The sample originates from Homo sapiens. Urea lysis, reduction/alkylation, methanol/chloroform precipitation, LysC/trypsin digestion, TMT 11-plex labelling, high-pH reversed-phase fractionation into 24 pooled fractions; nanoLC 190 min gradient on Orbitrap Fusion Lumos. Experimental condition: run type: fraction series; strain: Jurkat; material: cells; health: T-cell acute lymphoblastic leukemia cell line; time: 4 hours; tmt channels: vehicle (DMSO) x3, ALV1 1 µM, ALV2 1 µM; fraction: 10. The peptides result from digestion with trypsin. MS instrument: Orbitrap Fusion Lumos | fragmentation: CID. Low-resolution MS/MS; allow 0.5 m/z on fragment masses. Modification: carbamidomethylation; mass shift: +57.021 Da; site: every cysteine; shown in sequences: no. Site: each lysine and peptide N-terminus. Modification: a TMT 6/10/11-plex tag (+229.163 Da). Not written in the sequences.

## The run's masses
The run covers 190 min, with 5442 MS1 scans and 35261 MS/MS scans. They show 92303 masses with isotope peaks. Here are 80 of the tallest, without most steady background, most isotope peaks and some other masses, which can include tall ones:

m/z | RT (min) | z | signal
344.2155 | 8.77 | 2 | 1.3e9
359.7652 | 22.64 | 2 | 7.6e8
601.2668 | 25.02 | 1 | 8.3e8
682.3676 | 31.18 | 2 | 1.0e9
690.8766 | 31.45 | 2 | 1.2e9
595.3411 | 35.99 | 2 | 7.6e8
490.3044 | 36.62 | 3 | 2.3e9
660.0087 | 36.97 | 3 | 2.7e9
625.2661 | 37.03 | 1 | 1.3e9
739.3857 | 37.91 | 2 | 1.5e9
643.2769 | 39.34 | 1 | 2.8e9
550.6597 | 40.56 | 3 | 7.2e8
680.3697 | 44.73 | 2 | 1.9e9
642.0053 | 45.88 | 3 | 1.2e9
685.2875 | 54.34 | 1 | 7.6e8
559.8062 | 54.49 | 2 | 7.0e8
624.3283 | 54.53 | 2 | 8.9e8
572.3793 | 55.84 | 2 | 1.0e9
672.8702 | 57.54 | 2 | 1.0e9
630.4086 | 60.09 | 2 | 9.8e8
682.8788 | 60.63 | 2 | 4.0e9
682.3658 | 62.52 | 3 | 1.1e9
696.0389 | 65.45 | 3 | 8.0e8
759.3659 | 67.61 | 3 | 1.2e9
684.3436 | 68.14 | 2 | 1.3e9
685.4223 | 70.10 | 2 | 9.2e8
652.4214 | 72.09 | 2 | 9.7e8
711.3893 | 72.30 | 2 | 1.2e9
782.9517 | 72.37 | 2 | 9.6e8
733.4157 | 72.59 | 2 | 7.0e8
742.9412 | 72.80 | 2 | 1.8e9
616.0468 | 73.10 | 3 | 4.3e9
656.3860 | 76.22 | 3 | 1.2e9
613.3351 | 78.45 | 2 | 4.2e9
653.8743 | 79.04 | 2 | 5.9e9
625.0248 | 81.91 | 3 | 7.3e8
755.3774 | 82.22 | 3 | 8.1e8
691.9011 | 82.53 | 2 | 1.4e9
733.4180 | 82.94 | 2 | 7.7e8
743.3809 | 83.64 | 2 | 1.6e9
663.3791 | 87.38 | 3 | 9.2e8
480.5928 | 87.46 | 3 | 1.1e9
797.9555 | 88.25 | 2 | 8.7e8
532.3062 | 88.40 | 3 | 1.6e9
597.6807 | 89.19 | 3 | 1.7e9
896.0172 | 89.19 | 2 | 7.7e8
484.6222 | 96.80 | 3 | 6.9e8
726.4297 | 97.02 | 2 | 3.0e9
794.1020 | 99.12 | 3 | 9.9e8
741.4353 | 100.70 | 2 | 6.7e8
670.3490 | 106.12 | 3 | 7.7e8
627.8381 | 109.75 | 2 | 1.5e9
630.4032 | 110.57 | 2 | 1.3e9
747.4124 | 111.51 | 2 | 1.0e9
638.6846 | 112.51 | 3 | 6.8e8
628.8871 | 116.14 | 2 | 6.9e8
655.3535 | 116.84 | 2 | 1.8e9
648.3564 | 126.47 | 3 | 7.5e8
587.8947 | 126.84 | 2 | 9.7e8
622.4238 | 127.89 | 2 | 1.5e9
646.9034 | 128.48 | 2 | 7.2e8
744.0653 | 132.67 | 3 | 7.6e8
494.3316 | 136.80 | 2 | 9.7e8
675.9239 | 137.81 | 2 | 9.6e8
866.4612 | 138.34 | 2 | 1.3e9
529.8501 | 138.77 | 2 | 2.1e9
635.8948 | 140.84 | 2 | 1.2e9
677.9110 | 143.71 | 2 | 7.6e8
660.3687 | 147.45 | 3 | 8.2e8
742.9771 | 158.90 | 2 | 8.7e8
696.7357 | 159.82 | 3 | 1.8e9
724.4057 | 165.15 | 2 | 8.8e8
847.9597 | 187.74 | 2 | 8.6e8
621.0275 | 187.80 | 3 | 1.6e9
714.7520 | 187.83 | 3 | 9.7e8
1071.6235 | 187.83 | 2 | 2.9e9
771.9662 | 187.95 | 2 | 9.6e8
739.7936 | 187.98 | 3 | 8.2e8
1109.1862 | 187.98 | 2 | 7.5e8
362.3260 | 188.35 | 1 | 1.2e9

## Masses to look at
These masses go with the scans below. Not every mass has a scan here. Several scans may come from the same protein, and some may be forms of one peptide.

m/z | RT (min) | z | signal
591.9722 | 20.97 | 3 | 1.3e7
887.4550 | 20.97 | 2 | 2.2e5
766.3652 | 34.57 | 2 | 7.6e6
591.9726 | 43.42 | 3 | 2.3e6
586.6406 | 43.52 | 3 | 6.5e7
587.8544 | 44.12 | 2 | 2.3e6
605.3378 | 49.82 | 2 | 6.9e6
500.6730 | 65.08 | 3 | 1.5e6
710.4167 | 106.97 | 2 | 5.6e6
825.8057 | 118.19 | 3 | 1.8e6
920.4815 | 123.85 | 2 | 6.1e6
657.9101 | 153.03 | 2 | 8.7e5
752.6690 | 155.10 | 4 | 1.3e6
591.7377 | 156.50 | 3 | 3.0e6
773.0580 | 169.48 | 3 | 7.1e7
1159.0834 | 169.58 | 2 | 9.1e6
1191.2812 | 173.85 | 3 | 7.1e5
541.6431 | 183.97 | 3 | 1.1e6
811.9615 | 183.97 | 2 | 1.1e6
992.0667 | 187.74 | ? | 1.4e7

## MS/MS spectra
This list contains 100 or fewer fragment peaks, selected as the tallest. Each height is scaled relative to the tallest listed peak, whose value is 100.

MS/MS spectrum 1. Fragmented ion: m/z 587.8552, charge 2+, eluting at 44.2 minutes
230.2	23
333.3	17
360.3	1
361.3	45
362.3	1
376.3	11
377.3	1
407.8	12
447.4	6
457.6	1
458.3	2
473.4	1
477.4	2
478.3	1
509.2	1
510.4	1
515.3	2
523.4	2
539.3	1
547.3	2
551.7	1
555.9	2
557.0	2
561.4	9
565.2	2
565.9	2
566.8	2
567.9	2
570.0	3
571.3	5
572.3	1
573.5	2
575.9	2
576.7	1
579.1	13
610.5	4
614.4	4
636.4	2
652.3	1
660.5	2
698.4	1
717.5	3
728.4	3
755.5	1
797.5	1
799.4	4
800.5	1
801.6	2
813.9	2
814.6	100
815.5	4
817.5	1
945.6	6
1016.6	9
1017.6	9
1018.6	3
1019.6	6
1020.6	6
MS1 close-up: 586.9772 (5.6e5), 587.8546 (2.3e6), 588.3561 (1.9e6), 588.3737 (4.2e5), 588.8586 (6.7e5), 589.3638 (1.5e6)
Possible sequences:
1. MPGVNAK, probability 99%
Annotation: 333.3 [a1], 361.3 [b1], 362.3 [b1 M+1], 376.3 [y1], 377.3 [y1 M+1], 407.8 [y6^2], 447.4 [y2], 458.3 [b2], 515.3 [b3], 561.4 [y3], 579.1 [parent-H2O^2], 614.4 [b4], 660.5 [y4], 717.5 [y5], 728.4 [b5], 799.4 [b6], 800.5 [b6 M+1], 814.6 [y6], 815.5 [y6 M+1]

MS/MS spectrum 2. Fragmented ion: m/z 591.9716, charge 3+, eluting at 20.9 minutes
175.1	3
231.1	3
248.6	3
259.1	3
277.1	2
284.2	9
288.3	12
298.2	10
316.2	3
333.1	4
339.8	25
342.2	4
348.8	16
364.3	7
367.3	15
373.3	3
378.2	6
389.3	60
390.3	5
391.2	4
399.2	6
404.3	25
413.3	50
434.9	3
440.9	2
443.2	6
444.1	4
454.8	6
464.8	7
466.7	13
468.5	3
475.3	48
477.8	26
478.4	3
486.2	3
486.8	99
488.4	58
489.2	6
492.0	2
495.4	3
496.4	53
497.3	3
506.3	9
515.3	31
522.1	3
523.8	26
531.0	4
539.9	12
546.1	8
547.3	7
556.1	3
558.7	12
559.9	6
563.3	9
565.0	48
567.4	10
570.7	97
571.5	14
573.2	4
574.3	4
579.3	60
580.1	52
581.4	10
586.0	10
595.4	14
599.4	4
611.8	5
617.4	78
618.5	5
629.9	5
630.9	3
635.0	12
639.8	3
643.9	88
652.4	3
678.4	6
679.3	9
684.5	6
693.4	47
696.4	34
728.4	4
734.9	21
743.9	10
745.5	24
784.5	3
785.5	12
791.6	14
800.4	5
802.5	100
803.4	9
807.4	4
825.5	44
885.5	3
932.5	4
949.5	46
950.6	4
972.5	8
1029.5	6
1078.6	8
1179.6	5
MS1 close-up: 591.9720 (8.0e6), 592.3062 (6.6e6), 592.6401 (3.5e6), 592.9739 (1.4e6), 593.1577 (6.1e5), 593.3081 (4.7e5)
Possible sequences:
1. HEVTEM(+15.99)GQEVTLR, probability 99%
Annotation: 175.1 [y1], 288.3 [y2], 298.2 [b3^2], 348.8 [b4^2], 367.3 [b1], 373.3 [y6^2], 389.3 [y3], 390.3 [y3 M+1], 413.3 [b5^2], 475.3 [y8^2], 477.8 [b6-H2O^2], 486.8 [b6^2], 488.4 [y4], 489.2 [y4 M+1], 496.4 [b2], 497.3 [b2 M+1], 506.3 [b7-H2O^2], 515.3 [b7^2], 539.9 [y9^2], 567.4 [a3], 579.3 [b8^2], 581.4 [y10-H2O^2], 586.0 [parent-H2O^3], 595.4 [b3], 599.4 [y5-H2O], 617.4 [y5], 618.5 [y5 M+1], 635.0 [b9-H2O^2], 639.8 [y11^2], 643.9 [b9^2], 678.4 [b4-H2O], 693.4 [b10^2], 696.4 [b4], 734.9 [b11-H2O^2], 743.9 [b11^2], 745.5 [y6], 784.5 [y7-H2O], 785.5 [y7-NH3], 791.6 [b12-H2O^2], 800.4 [b12^2], 802.5 [y7], 803.4 [y7 M+1], 807.4 [b5-H2O], 825.5 [b5], 949.5 [y8], 950.6 [y8 M+1], 972.5 [b6], 1029.5 [b7], 1078.6 [y9], 1179.6 [y10]

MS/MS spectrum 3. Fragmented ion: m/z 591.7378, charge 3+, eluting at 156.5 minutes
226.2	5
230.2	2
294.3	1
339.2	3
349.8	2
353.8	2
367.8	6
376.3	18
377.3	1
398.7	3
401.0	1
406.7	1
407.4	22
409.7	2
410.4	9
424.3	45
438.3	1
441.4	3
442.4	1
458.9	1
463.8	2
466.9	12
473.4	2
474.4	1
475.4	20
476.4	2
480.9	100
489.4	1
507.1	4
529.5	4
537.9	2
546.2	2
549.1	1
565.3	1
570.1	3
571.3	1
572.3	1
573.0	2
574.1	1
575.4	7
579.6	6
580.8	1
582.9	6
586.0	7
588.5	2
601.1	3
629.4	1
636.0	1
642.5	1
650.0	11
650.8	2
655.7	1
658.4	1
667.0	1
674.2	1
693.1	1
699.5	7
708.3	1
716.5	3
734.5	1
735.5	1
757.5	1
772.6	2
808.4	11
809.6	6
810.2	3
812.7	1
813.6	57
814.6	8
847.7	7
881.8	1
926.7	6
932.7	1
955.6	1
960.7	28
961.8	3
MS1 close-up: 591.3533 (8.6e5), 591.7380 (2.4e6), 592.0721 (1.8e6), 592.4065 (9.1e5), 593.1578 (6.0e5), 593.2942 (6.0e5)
Possible sequences:
1. KFIIPQIVK, probability 99%
Annotation: 367.8 [b2^2], 376.3 [y1], 377.3 [y1 M+1], 407.4 [y5^2], 424.3 [b3^2], 475.4 [y2], 476.4 [y2 M+1], 480.9 [b4^2], 529.5 [b5^2], 650.0 [b7^2], 813.6 [y5], 814.6 [y5 M+1], 847.7 [b3], 926.7 [y6], 960.7 [b4], 961.8 [b4 M+1]

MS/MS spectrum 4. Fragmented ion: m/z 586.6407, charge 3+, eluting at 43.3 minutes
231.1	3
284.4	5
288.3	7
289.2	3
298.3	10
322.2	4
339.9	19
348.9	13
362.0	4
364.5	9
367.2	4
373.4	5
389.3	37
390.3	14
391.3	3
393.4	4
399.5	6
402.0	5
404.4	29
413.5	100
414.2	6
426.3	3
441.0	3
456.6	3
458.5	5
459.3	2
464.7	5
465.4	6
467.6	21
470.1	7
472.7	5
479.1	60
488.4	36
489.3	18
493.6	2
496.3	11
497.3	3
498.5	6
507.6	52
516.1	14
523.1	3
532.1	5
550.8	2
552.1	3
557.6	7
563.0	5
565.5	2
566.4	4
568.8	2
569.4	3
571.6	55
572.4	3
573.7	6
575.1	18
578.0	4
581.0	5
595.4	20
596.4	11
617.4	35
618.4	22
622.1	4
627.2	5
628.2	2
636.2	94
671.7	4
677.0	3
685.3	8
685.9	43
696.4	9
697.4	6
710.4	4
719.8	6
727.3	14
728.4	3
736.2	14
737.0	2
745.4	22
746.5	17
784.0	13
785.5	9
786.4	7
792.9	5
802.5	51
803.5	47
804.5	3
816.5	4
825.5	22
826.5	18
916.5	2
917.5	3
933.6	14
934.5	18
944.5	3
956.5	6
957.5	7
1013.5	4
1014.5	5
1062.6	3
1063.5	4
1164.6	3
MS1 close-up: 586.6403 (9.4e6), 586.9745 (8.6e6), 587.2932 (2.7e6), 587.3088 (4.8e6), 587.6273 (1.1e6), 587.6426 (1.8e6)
Relative to scan 2, the neutral mass is about 15.99 Da lighter. The peaks in common include scan 2's b5^2, y2, y3, y4, y5, y6, y6^2 and y7. Shifted by that mass, divided by the ion's charge: that scan's b6 to 956.5, b6^2 to 479.1, b7 to 1013.5, b7^2 to 507.6, b8^2 to 571.6.
Possible sequences:
1. HEVTEMGQEVTLR, probability 99%
Annotation: 288.3 [y2], 298.3 [b3^2], 348.9 [b4^2], 364.5 [y6-H2O^2], 367.2 [b1], 373.4 [y6^2], 389.3 [y3], 413.5 [b5^2], 467.6 [y8^2], 479.1 [b6^2], 488.4 [y4], 496.3 [b2], 497.3 [b2 M+1], 507.6 [b7^2], 571.6 [b8^2], 595.4 [b3], 617.4 [y5], 636.2 [b9^2], 696.4 [b4 or y12^2], 736.2 [b11^2], 745.4 [y6], 785.5 [y7-NH3], 802.5 [y7], 825.5 [b5], 933.6 [y8], 956.5 [b6], 1013.5 [b7], 1062.6 [y9]

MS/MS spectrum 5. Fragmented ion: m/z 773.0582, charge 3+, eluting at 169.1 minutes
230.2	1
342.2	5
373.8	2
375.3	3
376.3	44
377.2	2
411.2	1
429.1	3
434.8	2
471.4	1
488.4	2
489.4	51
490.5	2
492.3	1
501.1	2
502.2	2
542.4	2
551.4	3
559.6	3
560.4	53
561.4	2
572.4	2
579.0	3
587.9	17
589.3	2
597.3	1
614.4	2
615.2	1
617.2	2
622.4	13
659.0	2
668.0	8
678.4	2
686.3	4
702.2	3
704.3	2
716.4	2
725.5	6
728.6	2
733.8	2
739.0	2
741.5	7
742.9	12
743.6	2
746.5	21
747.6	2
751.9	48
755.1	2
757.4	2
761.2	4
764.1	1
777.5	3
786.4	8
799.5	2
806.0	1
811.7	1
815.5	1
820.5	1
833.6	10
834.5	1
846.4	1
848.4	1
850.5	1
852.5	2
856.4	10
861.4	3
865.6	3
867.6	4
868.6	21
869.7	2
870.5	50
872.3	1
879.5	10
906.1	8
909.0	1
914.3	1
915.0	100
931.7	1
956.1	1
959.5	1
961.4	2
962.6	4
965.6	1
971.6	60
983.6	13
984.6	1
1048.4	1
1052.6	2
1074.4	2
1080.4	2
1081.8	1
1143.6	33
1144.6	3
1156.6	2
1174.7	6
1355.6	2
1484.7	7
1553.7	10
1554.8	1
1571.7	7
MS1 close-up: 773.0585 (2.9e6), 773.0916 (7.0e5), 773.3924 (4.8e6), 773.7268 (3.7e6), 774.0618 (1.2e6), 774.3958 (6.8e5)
Possible sequences:
1. TGYAFVDCPDESWALK, probability 99%
Annotation: 373.8 [y4^2], 376.3 [y1], 377.2 [y1 M+1], 489.4 [y2], 490.5 [y2 M+1], 542.4 [y3-H2O], 551.4 [b3], 560.4 [y3], 561.4 [y3 M+1], 572.4 [b8^2], 579.0 [y8-H2O^2], 587.9 [y8^2], 622.4 [b4], 668.0 [y9^2], 678.4 [b10^2], 716.4 [y10-H2O^2], 725.5 [y10^2], 741.5 [a5], 742.9 [b11^2], 746.5 [y4], 747.6 [y4 M+1], 777.5 [b12-H2O^2], 786.4 [b12^2], 833.6 [y5], 834.5 [y5 M+1], 868.6 [b6], 869.7 [b6 M+1], 870.5 [b13-H2O^2], 879.5 [b13^2], 906.1 [b14-H2O^2], 915.0 [b14^2], 962.6 [y6], 971.6 [b15^2], 983.6 [b7], 984.6 [b7 M+1], 1143.6 [b8], 1144.6 [b8 M+1], 1174.7 [y8], 1355.6 [b10], 1484.7 [b11], 1553.7 [b12-H2O], 1554.8 [b12-H2O M+1], 1571.7 [b12]

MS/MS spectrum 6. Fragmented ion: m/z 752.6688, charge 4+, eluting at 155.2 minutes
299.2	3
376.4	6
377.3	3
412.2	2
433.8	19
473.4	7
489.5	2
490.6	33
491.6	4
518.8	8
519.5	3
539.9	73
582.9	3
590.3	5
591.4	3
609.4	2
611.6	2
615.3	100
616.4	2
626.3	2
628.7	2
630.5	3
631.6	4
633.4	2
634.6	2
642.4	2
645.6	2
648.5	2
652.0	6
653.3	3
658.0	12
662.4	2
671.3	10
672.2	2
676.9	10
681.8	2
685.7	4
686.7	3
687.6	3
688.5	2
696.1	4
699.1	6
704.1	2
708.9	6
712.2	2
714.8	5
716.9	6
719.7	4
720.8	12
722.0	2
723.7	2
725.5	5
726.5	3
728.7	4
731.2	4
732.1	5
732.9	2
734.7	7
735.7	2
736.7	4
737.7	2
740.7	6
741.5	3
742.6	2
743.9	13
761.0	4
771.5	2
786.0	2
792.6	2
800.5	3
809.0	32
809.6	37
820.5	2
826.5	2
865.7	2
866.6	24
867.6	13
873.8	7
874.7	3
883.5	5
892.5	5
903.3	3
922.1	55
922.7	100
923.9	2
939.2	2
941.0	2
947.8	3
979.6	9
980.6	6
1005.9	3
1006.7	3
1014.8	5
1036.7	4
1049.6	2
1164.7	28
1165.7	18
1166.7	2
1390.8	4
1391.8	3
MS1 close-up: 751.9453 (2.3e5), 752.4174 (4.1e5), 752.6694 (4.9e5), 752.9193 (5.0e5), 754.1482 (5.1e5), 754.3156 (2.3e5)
Possible sequences:
1. SICYLLGQPEPPAPGTALPAPDRK isolated at M+1, probability 90%
Annotation: 376.4 [y1], 433.8 [b5^2], 490.6 [b6^2], 539.9 [y14^3], 590.3 [b3], 615.3 [y16^3], 658.0 [y17^3], 676.9 [y18^3 or y11^2], 809.0 [y14^2], 866.6 [b5], 867.6 [b5 M+1], 922.1 [y16^2], 979.6 [b6], 980.6 [b6 M+1], 1014.8 [y18^2], 1036.7 [b7], 1164.7 [b8], 1165.7 [b8 M+1], 1390.8 [b10], 1391.8 [b10 M+1]

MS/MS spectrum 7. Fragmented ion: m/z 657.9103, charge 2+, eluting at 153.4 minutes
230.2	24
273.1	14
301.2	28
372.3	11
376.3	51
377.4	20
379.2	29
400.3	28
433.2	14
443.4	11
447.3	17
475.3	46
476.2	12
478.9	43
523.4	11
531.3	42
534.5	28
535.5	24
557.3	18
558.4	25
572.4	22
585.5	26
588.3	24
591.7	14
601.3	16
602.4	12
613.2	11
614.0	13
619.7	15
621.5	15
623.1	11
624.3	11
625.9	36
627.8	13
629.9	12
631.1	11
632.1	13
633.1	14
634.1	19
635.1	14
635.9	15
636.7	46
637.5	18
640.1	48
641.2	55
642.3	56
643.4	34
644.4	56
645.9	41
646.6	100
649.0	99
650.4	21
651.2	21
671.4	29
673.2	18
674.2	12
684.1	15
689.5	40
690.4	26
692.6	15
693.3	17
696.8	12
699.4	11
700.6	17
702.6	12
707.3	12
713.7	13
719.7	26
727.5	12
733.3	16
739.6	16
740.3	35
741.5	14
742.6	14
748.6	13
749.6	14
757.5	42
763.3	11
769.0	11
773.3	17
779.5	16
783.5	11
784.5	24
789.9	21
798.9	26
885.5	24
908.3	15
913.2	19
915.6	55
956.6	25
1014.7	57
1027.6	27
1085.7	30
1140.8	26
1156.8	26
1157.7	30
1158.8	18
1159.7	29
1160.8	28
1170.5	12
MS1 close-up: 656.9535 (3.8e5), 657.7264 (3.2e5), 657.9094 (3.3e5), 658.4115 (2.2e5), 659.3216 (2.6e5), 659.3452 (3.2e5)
Possible sequences:
1. AVMLIQAAIR, probability 99%
Annotation: 301.2 [b1], 372.3 [a2], 400.3 [b2], 531.3 [b3], 558.4 [y5], 644.4 [b4], 649.0 [parent-H2O^2], 671.4 [y6], 757.5 [b5], 784.5 [y7], 885.5 [b6], 915.6 [y8], 956.6 [b7], 1014.7 [y9], 1027.6 [b8]

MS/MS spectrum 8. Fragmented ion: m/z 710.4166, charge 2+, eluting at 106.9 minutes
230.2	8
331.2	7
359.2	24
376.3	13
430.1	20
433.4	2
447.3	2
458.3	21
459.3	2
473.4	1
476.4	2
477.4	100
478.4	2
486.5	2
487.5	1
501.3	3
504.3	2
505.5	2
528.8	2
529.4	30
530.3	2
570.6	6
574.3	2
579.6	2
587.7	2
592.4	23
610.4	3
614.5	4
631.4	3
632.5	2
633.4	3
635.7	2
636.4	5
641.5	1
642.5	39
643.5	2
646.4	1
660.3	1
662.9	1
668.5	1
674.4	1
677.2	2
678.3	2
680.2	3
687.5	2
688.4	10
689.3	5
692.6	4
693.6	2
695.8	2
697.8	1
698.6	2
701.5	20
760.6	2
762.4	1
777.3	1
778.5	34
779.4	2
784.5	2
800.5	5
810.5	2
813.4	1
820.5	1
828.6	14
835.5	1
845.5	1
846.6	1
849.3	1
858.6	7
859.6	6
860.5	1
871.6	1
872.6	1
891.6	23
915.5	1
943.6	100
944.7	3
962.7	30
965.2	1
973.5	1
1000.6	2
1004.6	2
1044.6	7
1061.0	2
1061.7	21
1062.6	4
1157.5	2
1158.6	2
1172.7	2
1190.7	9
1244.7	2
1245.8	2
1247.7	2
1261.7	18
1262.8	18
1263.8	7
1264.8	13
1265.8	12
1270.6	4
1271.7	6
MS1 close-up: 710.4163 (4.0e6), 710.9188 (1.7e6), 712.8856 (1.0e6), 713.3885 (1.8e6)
Possible sequences:
1. Q(+0.98)VALWDTK, probability 99%
Annotation: 331.2 [a1], 359.2 [b1], 376.3 [y1], 458.3 [b2], 477.4 [y2], 478.4 [y2 M+1], 501.3 [a3], 529.4 [b3], 530.3 [b3 M+1], 592.4 [y3], 614.5 [a4], 642.5 [b4], 643.5 [b4 M+1], 701.5 [parent-H2O^2], 778.5 [y4], 779.4 [y4 M+1], 810.5 [b5-H2O], 828.6 [b5], 891.6 [y5], 943.6 [b6], 962.7 [y6], 1044.6 [b7], 1061.7 [y7], 1062.6 [y7 M+1]

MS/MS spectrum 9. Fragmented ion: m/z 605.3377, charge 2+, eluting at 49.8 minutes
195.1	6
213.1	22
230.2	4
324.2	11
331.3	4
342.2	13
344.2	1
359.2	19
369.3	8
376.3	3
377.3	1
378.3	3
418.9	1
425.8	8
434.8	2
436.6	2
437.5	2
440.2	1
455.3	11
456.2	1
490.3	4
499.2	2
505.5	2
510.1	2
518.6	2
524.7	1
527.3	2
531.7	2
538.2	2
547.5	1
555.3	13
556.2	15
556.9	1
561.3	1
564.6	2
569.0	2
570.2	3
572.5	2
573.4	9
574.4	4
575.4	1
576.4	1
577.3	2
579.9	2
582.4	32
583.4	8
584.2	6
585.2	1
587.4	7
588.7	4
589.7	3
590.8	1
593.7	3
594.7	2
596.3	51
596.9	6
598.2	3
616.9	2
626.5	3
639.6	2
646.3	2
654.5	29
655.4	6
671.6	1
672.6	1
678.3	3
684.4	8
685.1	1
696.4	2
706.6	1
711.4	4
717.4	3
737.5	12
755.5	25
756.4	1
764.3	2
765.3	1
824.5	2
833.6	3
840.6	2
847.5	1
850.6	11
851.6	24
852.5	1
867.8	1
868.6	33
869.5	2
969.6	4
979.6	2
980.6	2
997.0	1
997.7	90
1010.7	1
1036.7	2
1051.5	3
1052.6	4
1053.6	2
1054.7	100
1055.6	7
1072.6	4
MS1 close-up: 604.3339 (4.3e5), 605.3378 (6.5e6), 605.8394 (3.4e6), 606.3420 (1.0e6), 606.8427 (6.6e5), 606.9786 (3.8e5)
Possible sequences:
1. EPVVTLEGH, probability 99%
Annotation: 195.1 [y2-H2O], 213.1 [y2], 324.2 [y3-H2O], 331.3 [a1], 342.2 [y3], 359.2 [b1], 455.3 [y4], 456.2 [y4 M+1], 538.2 [y5-H2O], 555.3 [b3], 556.2 [y5], 596.3 [parent-H2O^2], 626.5 [a4], 654.5 [b4], 737.5 [b5-H2O], 755.5 [b5], 756.4 [b5 M+1], 833.6 [y8-H2O], 840.6 [a6], 850.6 [b6-H2O], 851.6 [y8], 852.5 [y8 M+1], 868.6 [b6], 869.5 [b6 M+1], 969.6 [a7], 997.7 [b7], 1054.7 [b8], 1055.6 [b8 M+1]

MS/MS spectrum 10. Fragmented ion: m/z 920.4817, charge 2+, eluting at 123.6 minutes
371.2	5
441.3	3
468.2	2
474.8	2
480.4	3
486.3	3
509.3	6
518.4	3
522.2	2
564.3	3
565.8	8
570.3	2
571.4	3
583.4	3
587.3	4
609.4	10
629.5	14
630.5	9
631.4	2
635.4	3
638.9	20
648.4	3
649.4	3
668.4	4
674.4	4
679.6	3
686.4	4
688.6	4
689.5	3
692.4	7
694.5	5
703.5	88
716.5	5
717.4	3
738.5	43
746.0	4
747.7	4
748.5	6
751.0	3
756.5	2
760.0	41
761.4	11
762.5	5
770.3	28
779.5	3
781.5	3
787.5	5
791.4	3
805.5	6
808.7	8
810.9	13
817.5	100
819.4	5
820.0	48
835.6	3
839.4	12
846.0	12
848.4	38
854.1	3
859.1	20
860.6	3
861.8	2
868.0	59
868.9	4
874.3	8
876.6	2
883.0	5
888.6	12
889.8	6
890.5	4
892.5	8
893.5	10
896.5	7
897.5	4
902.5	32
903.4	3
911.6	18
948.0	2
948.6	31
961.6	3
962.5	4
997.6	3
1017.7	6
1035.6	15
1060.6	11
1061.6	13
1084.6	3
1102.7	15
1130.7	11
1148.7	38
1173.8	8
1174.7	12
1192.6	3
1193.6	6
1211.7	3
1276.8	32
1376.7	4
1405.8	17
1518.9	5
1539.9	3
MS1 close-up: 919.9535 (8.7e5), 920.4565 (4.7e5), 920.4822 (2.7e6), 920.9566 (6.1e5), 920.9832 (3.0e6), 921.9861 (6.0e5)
Possible sequences:
1. HLEEPLSLQELDTS, probability 99%
Annotation: 480.4 [b2], 564.3 [y5], 609.4 [b3], 638.9 [b9^2], 674.4 [y6-H2O], 692.4 [y6], 703.5 [b10^2], 738.5 [b4], 760.0 [b11^2], 787.5 [y7-H2O], 805.5 [y7], 817.5 [b5-H2O or b12^2], 835.6 [b5], 868.0 [b13^2], 892.5 [y8], 911.6 [parent-H2O^2], 948.6 [b6], 1017.7 [b7-H2O], 1035.6 [b7], 1084.6 [y10-H2O], 1102.7 [y10], 1130.7 [b8-H2O], 1148.7 [b8], 1276.8 [b9], 1405.8 [b10], 1518.9 [b11]

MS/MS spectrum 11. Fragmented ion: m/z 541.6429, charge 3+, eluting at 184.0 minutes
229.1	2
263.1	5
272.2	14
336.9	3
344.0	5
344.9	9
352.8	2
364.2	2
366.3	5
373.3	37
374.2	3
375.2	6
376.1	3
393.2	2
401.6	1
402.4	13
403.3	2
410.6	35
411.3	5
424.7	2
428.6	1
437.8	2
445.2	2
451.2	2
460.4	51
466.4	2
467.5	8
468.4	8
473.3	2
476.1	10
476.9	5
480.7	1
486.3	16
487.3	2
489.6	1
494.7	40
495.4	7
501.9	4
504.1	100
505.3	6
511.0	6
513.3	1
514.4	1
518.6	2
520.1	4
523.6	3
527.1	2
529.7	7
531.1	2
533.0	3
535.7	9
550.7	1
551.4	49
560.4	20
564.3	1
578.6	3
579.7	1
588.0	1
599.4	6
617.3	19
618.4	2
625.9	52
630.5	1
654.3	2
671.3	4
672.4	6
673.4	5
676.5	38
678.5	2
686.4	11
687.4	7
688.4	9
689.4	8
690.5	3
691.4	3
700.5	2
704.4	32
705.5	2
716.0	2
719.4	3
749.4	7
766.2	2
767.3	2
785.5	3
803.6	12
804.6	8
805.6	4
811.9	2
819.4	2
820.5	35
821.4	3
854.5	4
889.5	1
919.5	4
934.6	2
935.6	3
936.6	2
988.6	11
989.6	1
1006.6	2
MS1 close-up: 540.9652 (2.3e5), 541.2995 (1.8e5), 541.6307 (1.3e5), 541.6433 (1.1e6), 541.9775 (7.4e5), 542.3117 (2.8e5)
Possible sequences:
1. FLSTAAVSLMTPR, probability 99%
Annotation: 272.2 [y2], 352.8 [y6^2], 373.3 [y3], 374.2 [y3 M+1], 402.4 [y7^2], 410.6 [b6^2], 460.4 [b7^2], 473.3 [y9^2], 486.3 [y4-H2O], 487.3 [y4-H2O M+1], 494.7 [b8-H2O^2], 504.1 [b8^2 or y4], 535.7 [parent-H2O^3], 551.4 [b9-H2O^2], 560.4 [b9^2], 599.4 [y5-H2O], 617.3 [y5], 618.4 [y5 M+1], 625.9 [b10^2], 676.5 [b11^2], 686.4 [y6-H2O], 704.4 [y6], 705.5 [y6 M+1], 749.4 [b5], 785.5 [y7-H2O], 803.6 [y7], 804.6 [y7 M+1], 820.5 [b6], 821.4 [b6 M+1], 919.5 [b7], 988.6 [b8-H2O], 989.6 [b8-H2O M+1]

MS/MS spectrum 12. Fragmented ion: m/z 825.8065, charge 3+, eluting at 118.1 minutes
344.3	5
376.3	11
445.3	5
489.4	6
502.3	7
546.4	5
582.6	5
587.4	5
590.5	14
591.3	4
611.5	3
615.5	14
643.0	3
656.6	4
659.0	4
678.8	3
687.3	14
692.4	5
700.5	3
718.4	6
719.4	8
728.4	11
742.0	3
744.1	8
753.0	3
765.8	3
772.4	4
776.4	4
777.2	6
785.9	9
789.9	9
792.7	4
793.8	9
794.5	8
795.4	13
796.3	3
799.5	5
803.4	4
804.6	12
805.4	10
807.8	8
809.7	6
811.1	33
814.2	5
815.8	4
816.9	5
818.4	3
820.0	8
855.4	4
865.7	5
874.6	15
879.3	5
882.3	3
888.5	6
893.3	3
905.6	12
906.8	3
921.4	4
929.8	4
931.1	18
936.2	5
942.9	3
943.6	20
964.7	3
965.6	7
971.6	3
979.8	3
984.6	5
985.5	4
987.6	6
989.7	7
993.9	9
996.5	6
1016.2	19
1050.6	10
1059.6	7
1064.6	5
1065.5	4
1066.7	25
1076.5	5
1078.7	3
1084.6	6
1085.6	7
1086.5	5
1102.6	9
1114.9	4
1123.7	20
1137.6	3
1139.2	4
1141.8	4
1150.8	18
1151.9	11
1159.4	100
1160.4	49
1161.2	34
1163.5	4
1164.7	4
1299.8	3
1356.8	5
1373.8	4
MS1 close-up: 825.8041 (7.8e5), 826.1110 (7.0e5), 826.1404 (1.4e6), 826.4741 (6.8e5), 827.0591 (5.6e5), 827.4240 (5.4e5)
Possible sequences:
1. NTGIICTIGPASRSVETLK, probability 99%
Annotation: 344.3 [b1], 376.3 [y1], 445.3 [b2], 489.4 [y2], 502.3 [b3], 590.5 [y3], 591.3 [y3 M+1], 615.5 [b4], 687.3 [y11^2], 719.4 [y4], 728.4 [b5], 744.1 [y12^2], 785.9 [b13^2], 794.5 [y13^2], 818.4 [y5], 820.0 [parent-H2O^3], 874.6 [y14^2], 905.6 [y6], 906.8 [y6 M+1], 931.1 [y15^2], 943.6 [b16^2], 987.6 [y16^2], 989.7 [b7], 993.9 [b17^2], 1016.2 [y17^2], 1050.6 [b18^2], 1066.7 [y18^2], 1084.6 [b8-H2O], 1102.6 [b8], 1159.4 [b9], 1160.4 [b9 M+1], 1373.8 [y11]

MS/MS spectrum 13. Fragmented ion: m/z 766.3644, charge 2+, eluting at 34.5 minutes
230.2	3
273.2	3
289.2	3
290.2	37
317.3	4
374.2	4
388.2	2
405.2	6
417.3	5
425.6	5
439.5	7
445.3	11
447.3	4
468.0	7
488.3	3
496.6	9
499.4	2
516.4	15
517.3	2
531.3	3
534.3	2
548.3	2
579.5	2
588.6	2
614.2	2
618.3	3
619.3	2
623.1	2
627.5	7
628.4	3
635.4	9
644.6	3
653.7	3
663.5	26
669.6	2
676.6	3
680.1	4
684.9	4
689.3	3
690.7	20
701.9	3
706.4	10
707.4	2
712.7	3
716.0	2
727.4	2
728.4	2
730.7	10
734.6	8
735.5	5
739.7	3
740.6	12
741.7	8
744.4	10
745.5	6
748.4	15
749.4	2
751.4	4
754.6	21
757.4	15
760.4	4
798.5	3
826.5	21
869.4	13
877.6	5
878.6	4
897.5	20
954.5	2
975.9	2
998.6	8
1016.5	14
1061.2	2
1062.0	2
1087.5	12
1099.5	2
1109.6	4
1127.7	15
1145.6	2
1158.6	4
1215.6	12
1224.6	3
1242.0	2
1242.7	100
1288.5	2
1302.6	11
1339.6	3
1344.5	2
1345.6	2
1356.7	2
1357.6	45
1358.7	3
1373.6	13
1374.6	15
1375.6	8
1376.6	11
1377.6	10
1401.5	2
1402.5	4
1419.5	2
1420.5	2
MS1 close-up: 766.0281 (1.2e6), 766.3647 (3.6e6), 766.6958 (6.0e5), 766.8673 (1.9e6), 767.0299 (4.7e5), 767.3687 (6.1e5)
Possible sequences:
1. SGAAFYATEDDR, probability 99%
Annotation: 273.2 [y2-NH3], 289.2 [a1], 290.2 [y2], 317.3 [b1], 374.2 [b2], 388.2 [y3-NH3], 405.2 [y3], 417.3 [a3], 445.3 [b3], 488.3 [a4], 516.4 [b4], 534.3 [y4], 618.3 [y5-NH3], 635.4 [y5], 663.5 [b5], 689.3 [y6-NH3], 706.4 [y6], 707.4 [y6 M+1], 757.4 [parent-H2O^2], 798.5 [a6], 826.5 [b6], 869.4 [y7], 897.5 [b7], 998.6 [b8], 1016.5 [y8], 1087.5 [y9], 1109.6 [b9-H2O], 1127.7 [b9], 1158.6 [y10], 1215.6 [y11], 1224.6 [b10-H2O], 1242.7 [b10], 1339.6 [b11-H2O], 1357.6 [b11], 1358.7 [b11 M+1]

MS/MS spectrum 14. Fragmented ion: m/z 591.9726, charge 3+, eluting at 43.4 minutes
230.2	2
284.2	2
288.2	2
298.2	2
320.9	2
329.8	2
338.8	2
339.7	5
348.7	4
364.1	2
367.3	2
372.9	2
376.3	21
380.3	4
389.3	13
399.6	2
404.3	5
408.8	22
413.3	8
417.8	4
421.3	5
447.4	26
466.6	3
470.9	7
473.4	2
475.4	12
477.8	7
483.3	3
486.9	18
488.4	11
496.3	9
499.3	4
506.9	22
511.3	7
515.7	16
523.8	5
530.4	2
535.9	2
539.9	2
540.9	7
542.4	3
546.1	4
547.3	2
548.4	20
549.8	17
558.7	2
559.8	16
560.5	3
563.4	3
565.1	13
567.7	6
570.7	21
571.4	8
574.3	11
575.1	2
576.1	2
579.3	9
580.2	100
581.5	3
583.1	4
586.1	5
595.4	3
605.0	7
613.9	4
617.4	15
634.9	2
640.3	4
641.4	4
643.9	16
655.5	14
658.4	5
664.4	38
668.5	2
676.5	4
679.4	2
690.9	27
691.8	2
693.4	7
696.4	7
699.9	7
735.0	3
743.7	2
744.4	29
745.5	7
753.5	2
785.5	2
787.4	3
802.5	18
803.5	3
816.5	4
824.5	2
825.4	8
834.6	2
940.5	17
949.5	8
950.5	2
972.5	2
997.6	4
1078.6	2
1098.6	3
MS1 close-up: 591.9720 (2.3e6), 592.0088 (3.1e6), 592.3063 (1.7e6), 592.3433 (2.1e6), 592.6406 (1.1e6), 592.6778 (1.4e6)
The same precursor as scan 2, but 22 min later. The peaks in common include that scan's y3, y4, y5, y7, y8, y8^2, y9 and y9^2.
Possible sequences:
1. HEVTEM(+15.99)GQEVTLR, probability 99%
Annotation: 288.2 [y2], 367.3 [b1], 389.3 [y3], 413.3 [b5^2], 475.4 [y8^2], 486.9 [b6^2], 488.4 [y4], 496.3 [b2], 515.7 [b7^2], 539.9 [y9^2], 579.3 [b8^2], 595.4 [b3], 617.4 [y5], 643.9 [b9^2], 693.4 [b10^2], 696.4 [b4], 802.5 [y7], 803.5 [y7 M+1], 825.4 [b5], 949.5 [y8], 950.5 [y8 M+1], 972.5 [b6], 1078.6 [y9]

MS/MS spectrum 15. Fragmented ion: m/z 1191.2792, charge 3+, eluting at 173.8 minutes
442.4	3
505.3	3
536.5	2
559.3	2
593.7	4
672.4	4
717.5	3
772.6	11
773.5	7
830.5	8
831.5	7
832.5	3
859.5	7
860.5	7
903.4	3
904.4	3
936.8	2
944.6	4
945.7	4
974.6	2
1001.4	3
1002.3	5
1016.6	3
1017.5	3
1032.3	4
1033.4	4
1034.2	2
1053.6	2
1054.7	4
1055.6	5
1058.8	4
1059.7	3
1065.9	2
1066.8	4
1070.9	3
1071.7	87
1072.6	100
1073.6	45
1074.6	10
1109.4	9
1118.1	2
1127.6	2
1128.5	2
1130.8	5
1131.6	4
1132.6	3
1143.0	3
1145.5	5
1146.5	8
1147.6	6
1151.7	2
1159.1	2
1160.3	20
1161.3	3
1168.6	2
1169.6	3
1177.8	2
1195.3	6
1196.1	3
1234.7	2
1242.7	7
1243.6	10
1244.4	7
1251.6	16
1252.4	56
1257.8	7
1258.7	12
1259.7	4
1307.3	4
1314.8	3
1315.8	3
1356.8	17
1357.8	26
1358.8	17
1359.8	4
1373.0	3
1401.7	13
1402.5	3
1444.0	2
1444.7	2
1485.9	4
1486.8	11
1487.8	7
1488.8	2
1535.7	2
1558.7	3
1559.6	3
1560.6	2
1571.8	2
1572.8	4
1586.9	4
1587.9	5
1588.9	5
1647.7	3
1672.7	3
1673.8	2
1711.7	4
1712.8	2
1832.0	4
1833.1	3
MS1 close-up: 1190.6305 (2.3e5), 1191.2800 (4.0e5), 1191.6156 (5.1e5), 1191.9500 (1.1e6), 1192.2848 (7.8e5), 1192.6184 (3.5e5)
Possible sequences:
1. VLSSTINNQAVETDEGIEEEIPDSPGIEK, probability 99%
Annotation: 442.4 [b2], 505.3 [y2], 717.5 [b5], 772.6 [y5], 830.5 [b6], 859.5 [y6], 974.6 [y7], 1053.6 [y8-H2O], 1071.7 [y8], 1251.6 [b21^2], 1314.8 [y22^2], 1356.8 [b11], 1485.9 [b12], 1571.8 [y12], 1586.9 [b13]

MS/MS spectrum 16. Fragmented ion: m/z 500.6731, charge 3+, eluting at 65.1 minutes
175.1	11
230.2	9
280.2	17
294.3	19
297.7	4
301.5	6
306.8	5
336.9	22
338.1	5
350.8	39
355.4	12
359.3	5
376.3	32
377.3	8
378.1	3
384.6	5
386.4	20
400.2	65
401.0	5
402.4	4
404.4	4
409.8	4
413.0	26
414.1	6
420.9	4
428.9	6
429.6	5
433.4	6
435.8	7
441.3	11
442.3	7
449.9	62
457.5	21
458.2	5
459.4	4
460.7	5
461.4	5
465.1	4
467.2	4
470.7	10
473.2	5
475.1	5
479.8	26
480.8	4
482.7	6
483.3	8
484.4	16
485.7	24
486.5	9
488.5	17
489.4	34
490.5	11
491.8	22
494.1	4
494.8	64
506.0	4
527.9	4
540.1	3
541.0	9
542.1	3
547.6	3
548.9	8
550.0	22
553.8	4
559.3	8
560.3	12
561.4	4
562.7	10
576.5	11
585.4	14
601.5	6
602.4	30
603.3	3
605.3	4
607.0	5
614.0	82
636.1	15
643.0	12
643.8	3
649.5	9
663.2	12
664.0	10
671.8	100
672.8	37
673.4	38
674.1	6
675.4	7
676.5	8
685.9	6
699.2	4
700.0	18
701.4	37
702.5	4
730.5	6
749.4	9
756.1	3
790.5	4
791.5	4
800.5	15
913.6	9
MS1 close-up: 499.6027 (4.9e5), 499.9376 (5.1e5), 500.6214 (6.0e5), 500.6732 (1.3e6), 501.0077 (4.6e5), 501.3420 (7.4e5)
Possible sequences:
1. KIVVVTAGVR, probability 99%
Annotation: 175.1 [y1], 294.3 [b1^2], 350.8 [b2^2], 400.2 [b3^2], 402.4 [y4], 449.9 [b4^2], 457.5 [y9^2], 494.8 [parent-H2O^3], 541.0 [b6-H2O^2], 550.0 [b6^2], 576.5 [b7-H2O^2], 585.4 [b7^2 or y6-NH3], 602.4 [y6], 603.3 [y6 M+1], 614.0 [b8^2], 701.4 [y7], 702.5 [y7 M+1], 800.5 [y8], 913.6 [y9]

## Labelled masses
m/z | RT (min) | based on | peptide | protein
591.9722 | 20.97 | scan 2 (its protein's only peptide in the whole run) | HEVTEM(+15.99)GQEVTLR | TRBV12-3 (or a close relative) (rests on one peptide)
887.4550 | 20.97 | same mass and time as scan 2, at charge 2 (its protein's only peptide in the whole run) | HEVTEM(+15.99)GQEVTLR | TRBV12-3 (or a close relative) (rests on one peptide)
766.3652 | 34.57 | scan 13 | SGAAFYATEDDR | PIKFYVE
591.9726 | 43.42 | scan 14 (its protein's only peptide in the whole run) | HEVTEM(+15.99)GQEVTLR | TRBV12-3 (or a close relative) (rests on one peptide)
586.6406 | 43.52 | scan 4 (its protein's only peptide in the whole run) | HEVTEMGQEVTLR | TRBV12-3 (or a close relative) (rests on one peptide)
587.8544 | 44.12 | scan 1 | MPGVNAK | ERCC4
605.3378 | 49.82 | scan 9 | EPVVTLEGH | CORO1A
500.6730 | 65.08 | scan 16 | KIVVVTAGVR | LDHB
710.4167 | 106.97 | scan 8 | Q(+0.98)VALWDTK | CORO1A
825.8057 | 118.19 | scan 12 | NTGIICTIGPASRSVETLK | PKM
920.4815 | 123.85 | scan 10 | HLEEPLSLQELDTS | CORO1A
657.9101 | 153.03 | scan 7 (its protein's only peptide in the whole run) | AVMLIQAAIR | MYO19 (rests on one peptide)
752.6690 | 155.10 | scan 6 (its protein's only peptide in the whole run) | SICYLLGQPEPPAPGTALPAPDRK isolated at M+1 | RNF123 (rests on one peptide)
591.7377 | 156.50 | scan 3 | KFIIPQIVK | LDHB
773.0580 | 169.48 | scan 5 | TGYAFVDCPDESWALK | IGF2BP3
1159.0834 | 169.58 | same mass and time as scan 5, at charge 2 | TGYAFVDCPDESWALK | IGF2BP3
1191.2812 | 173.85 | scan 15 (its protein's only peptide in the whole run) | VLSSTINNQAVETDEGIEEEIPDSPGIEK | ARHGAP12 (rests on one peptide)
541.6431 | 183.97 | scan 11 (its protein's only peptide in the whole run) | FLSTAAVSLMTPR | RNF123 (rests on one peptide)
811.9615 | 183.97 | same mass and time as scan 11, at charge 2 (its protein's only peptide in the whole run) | FLSTAAVSLMTPR | RNF123 (rests on one peptide)
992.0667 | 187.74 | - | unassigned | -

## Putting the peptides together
- Scans 3 and 16: 2 peptides of L-lactate dehydrogenase B chain (LDHB, P07195). These scans cover residues 91-100 and 119-127 of its 334 residues.
- Scans 6 and 11: 2 peptides of E3 ubiquitin-protein ligase RNF123 (RNF123, Q5XPI4). These scans cover residues 684-696 and 1185-1208 of its 1314 residues.
- Scans 8, 9 and 10: 3 peptides of Coronin-1A (CORO1A, P31146). These scans cover residues 122-130 and 246-267 of its 461 residues.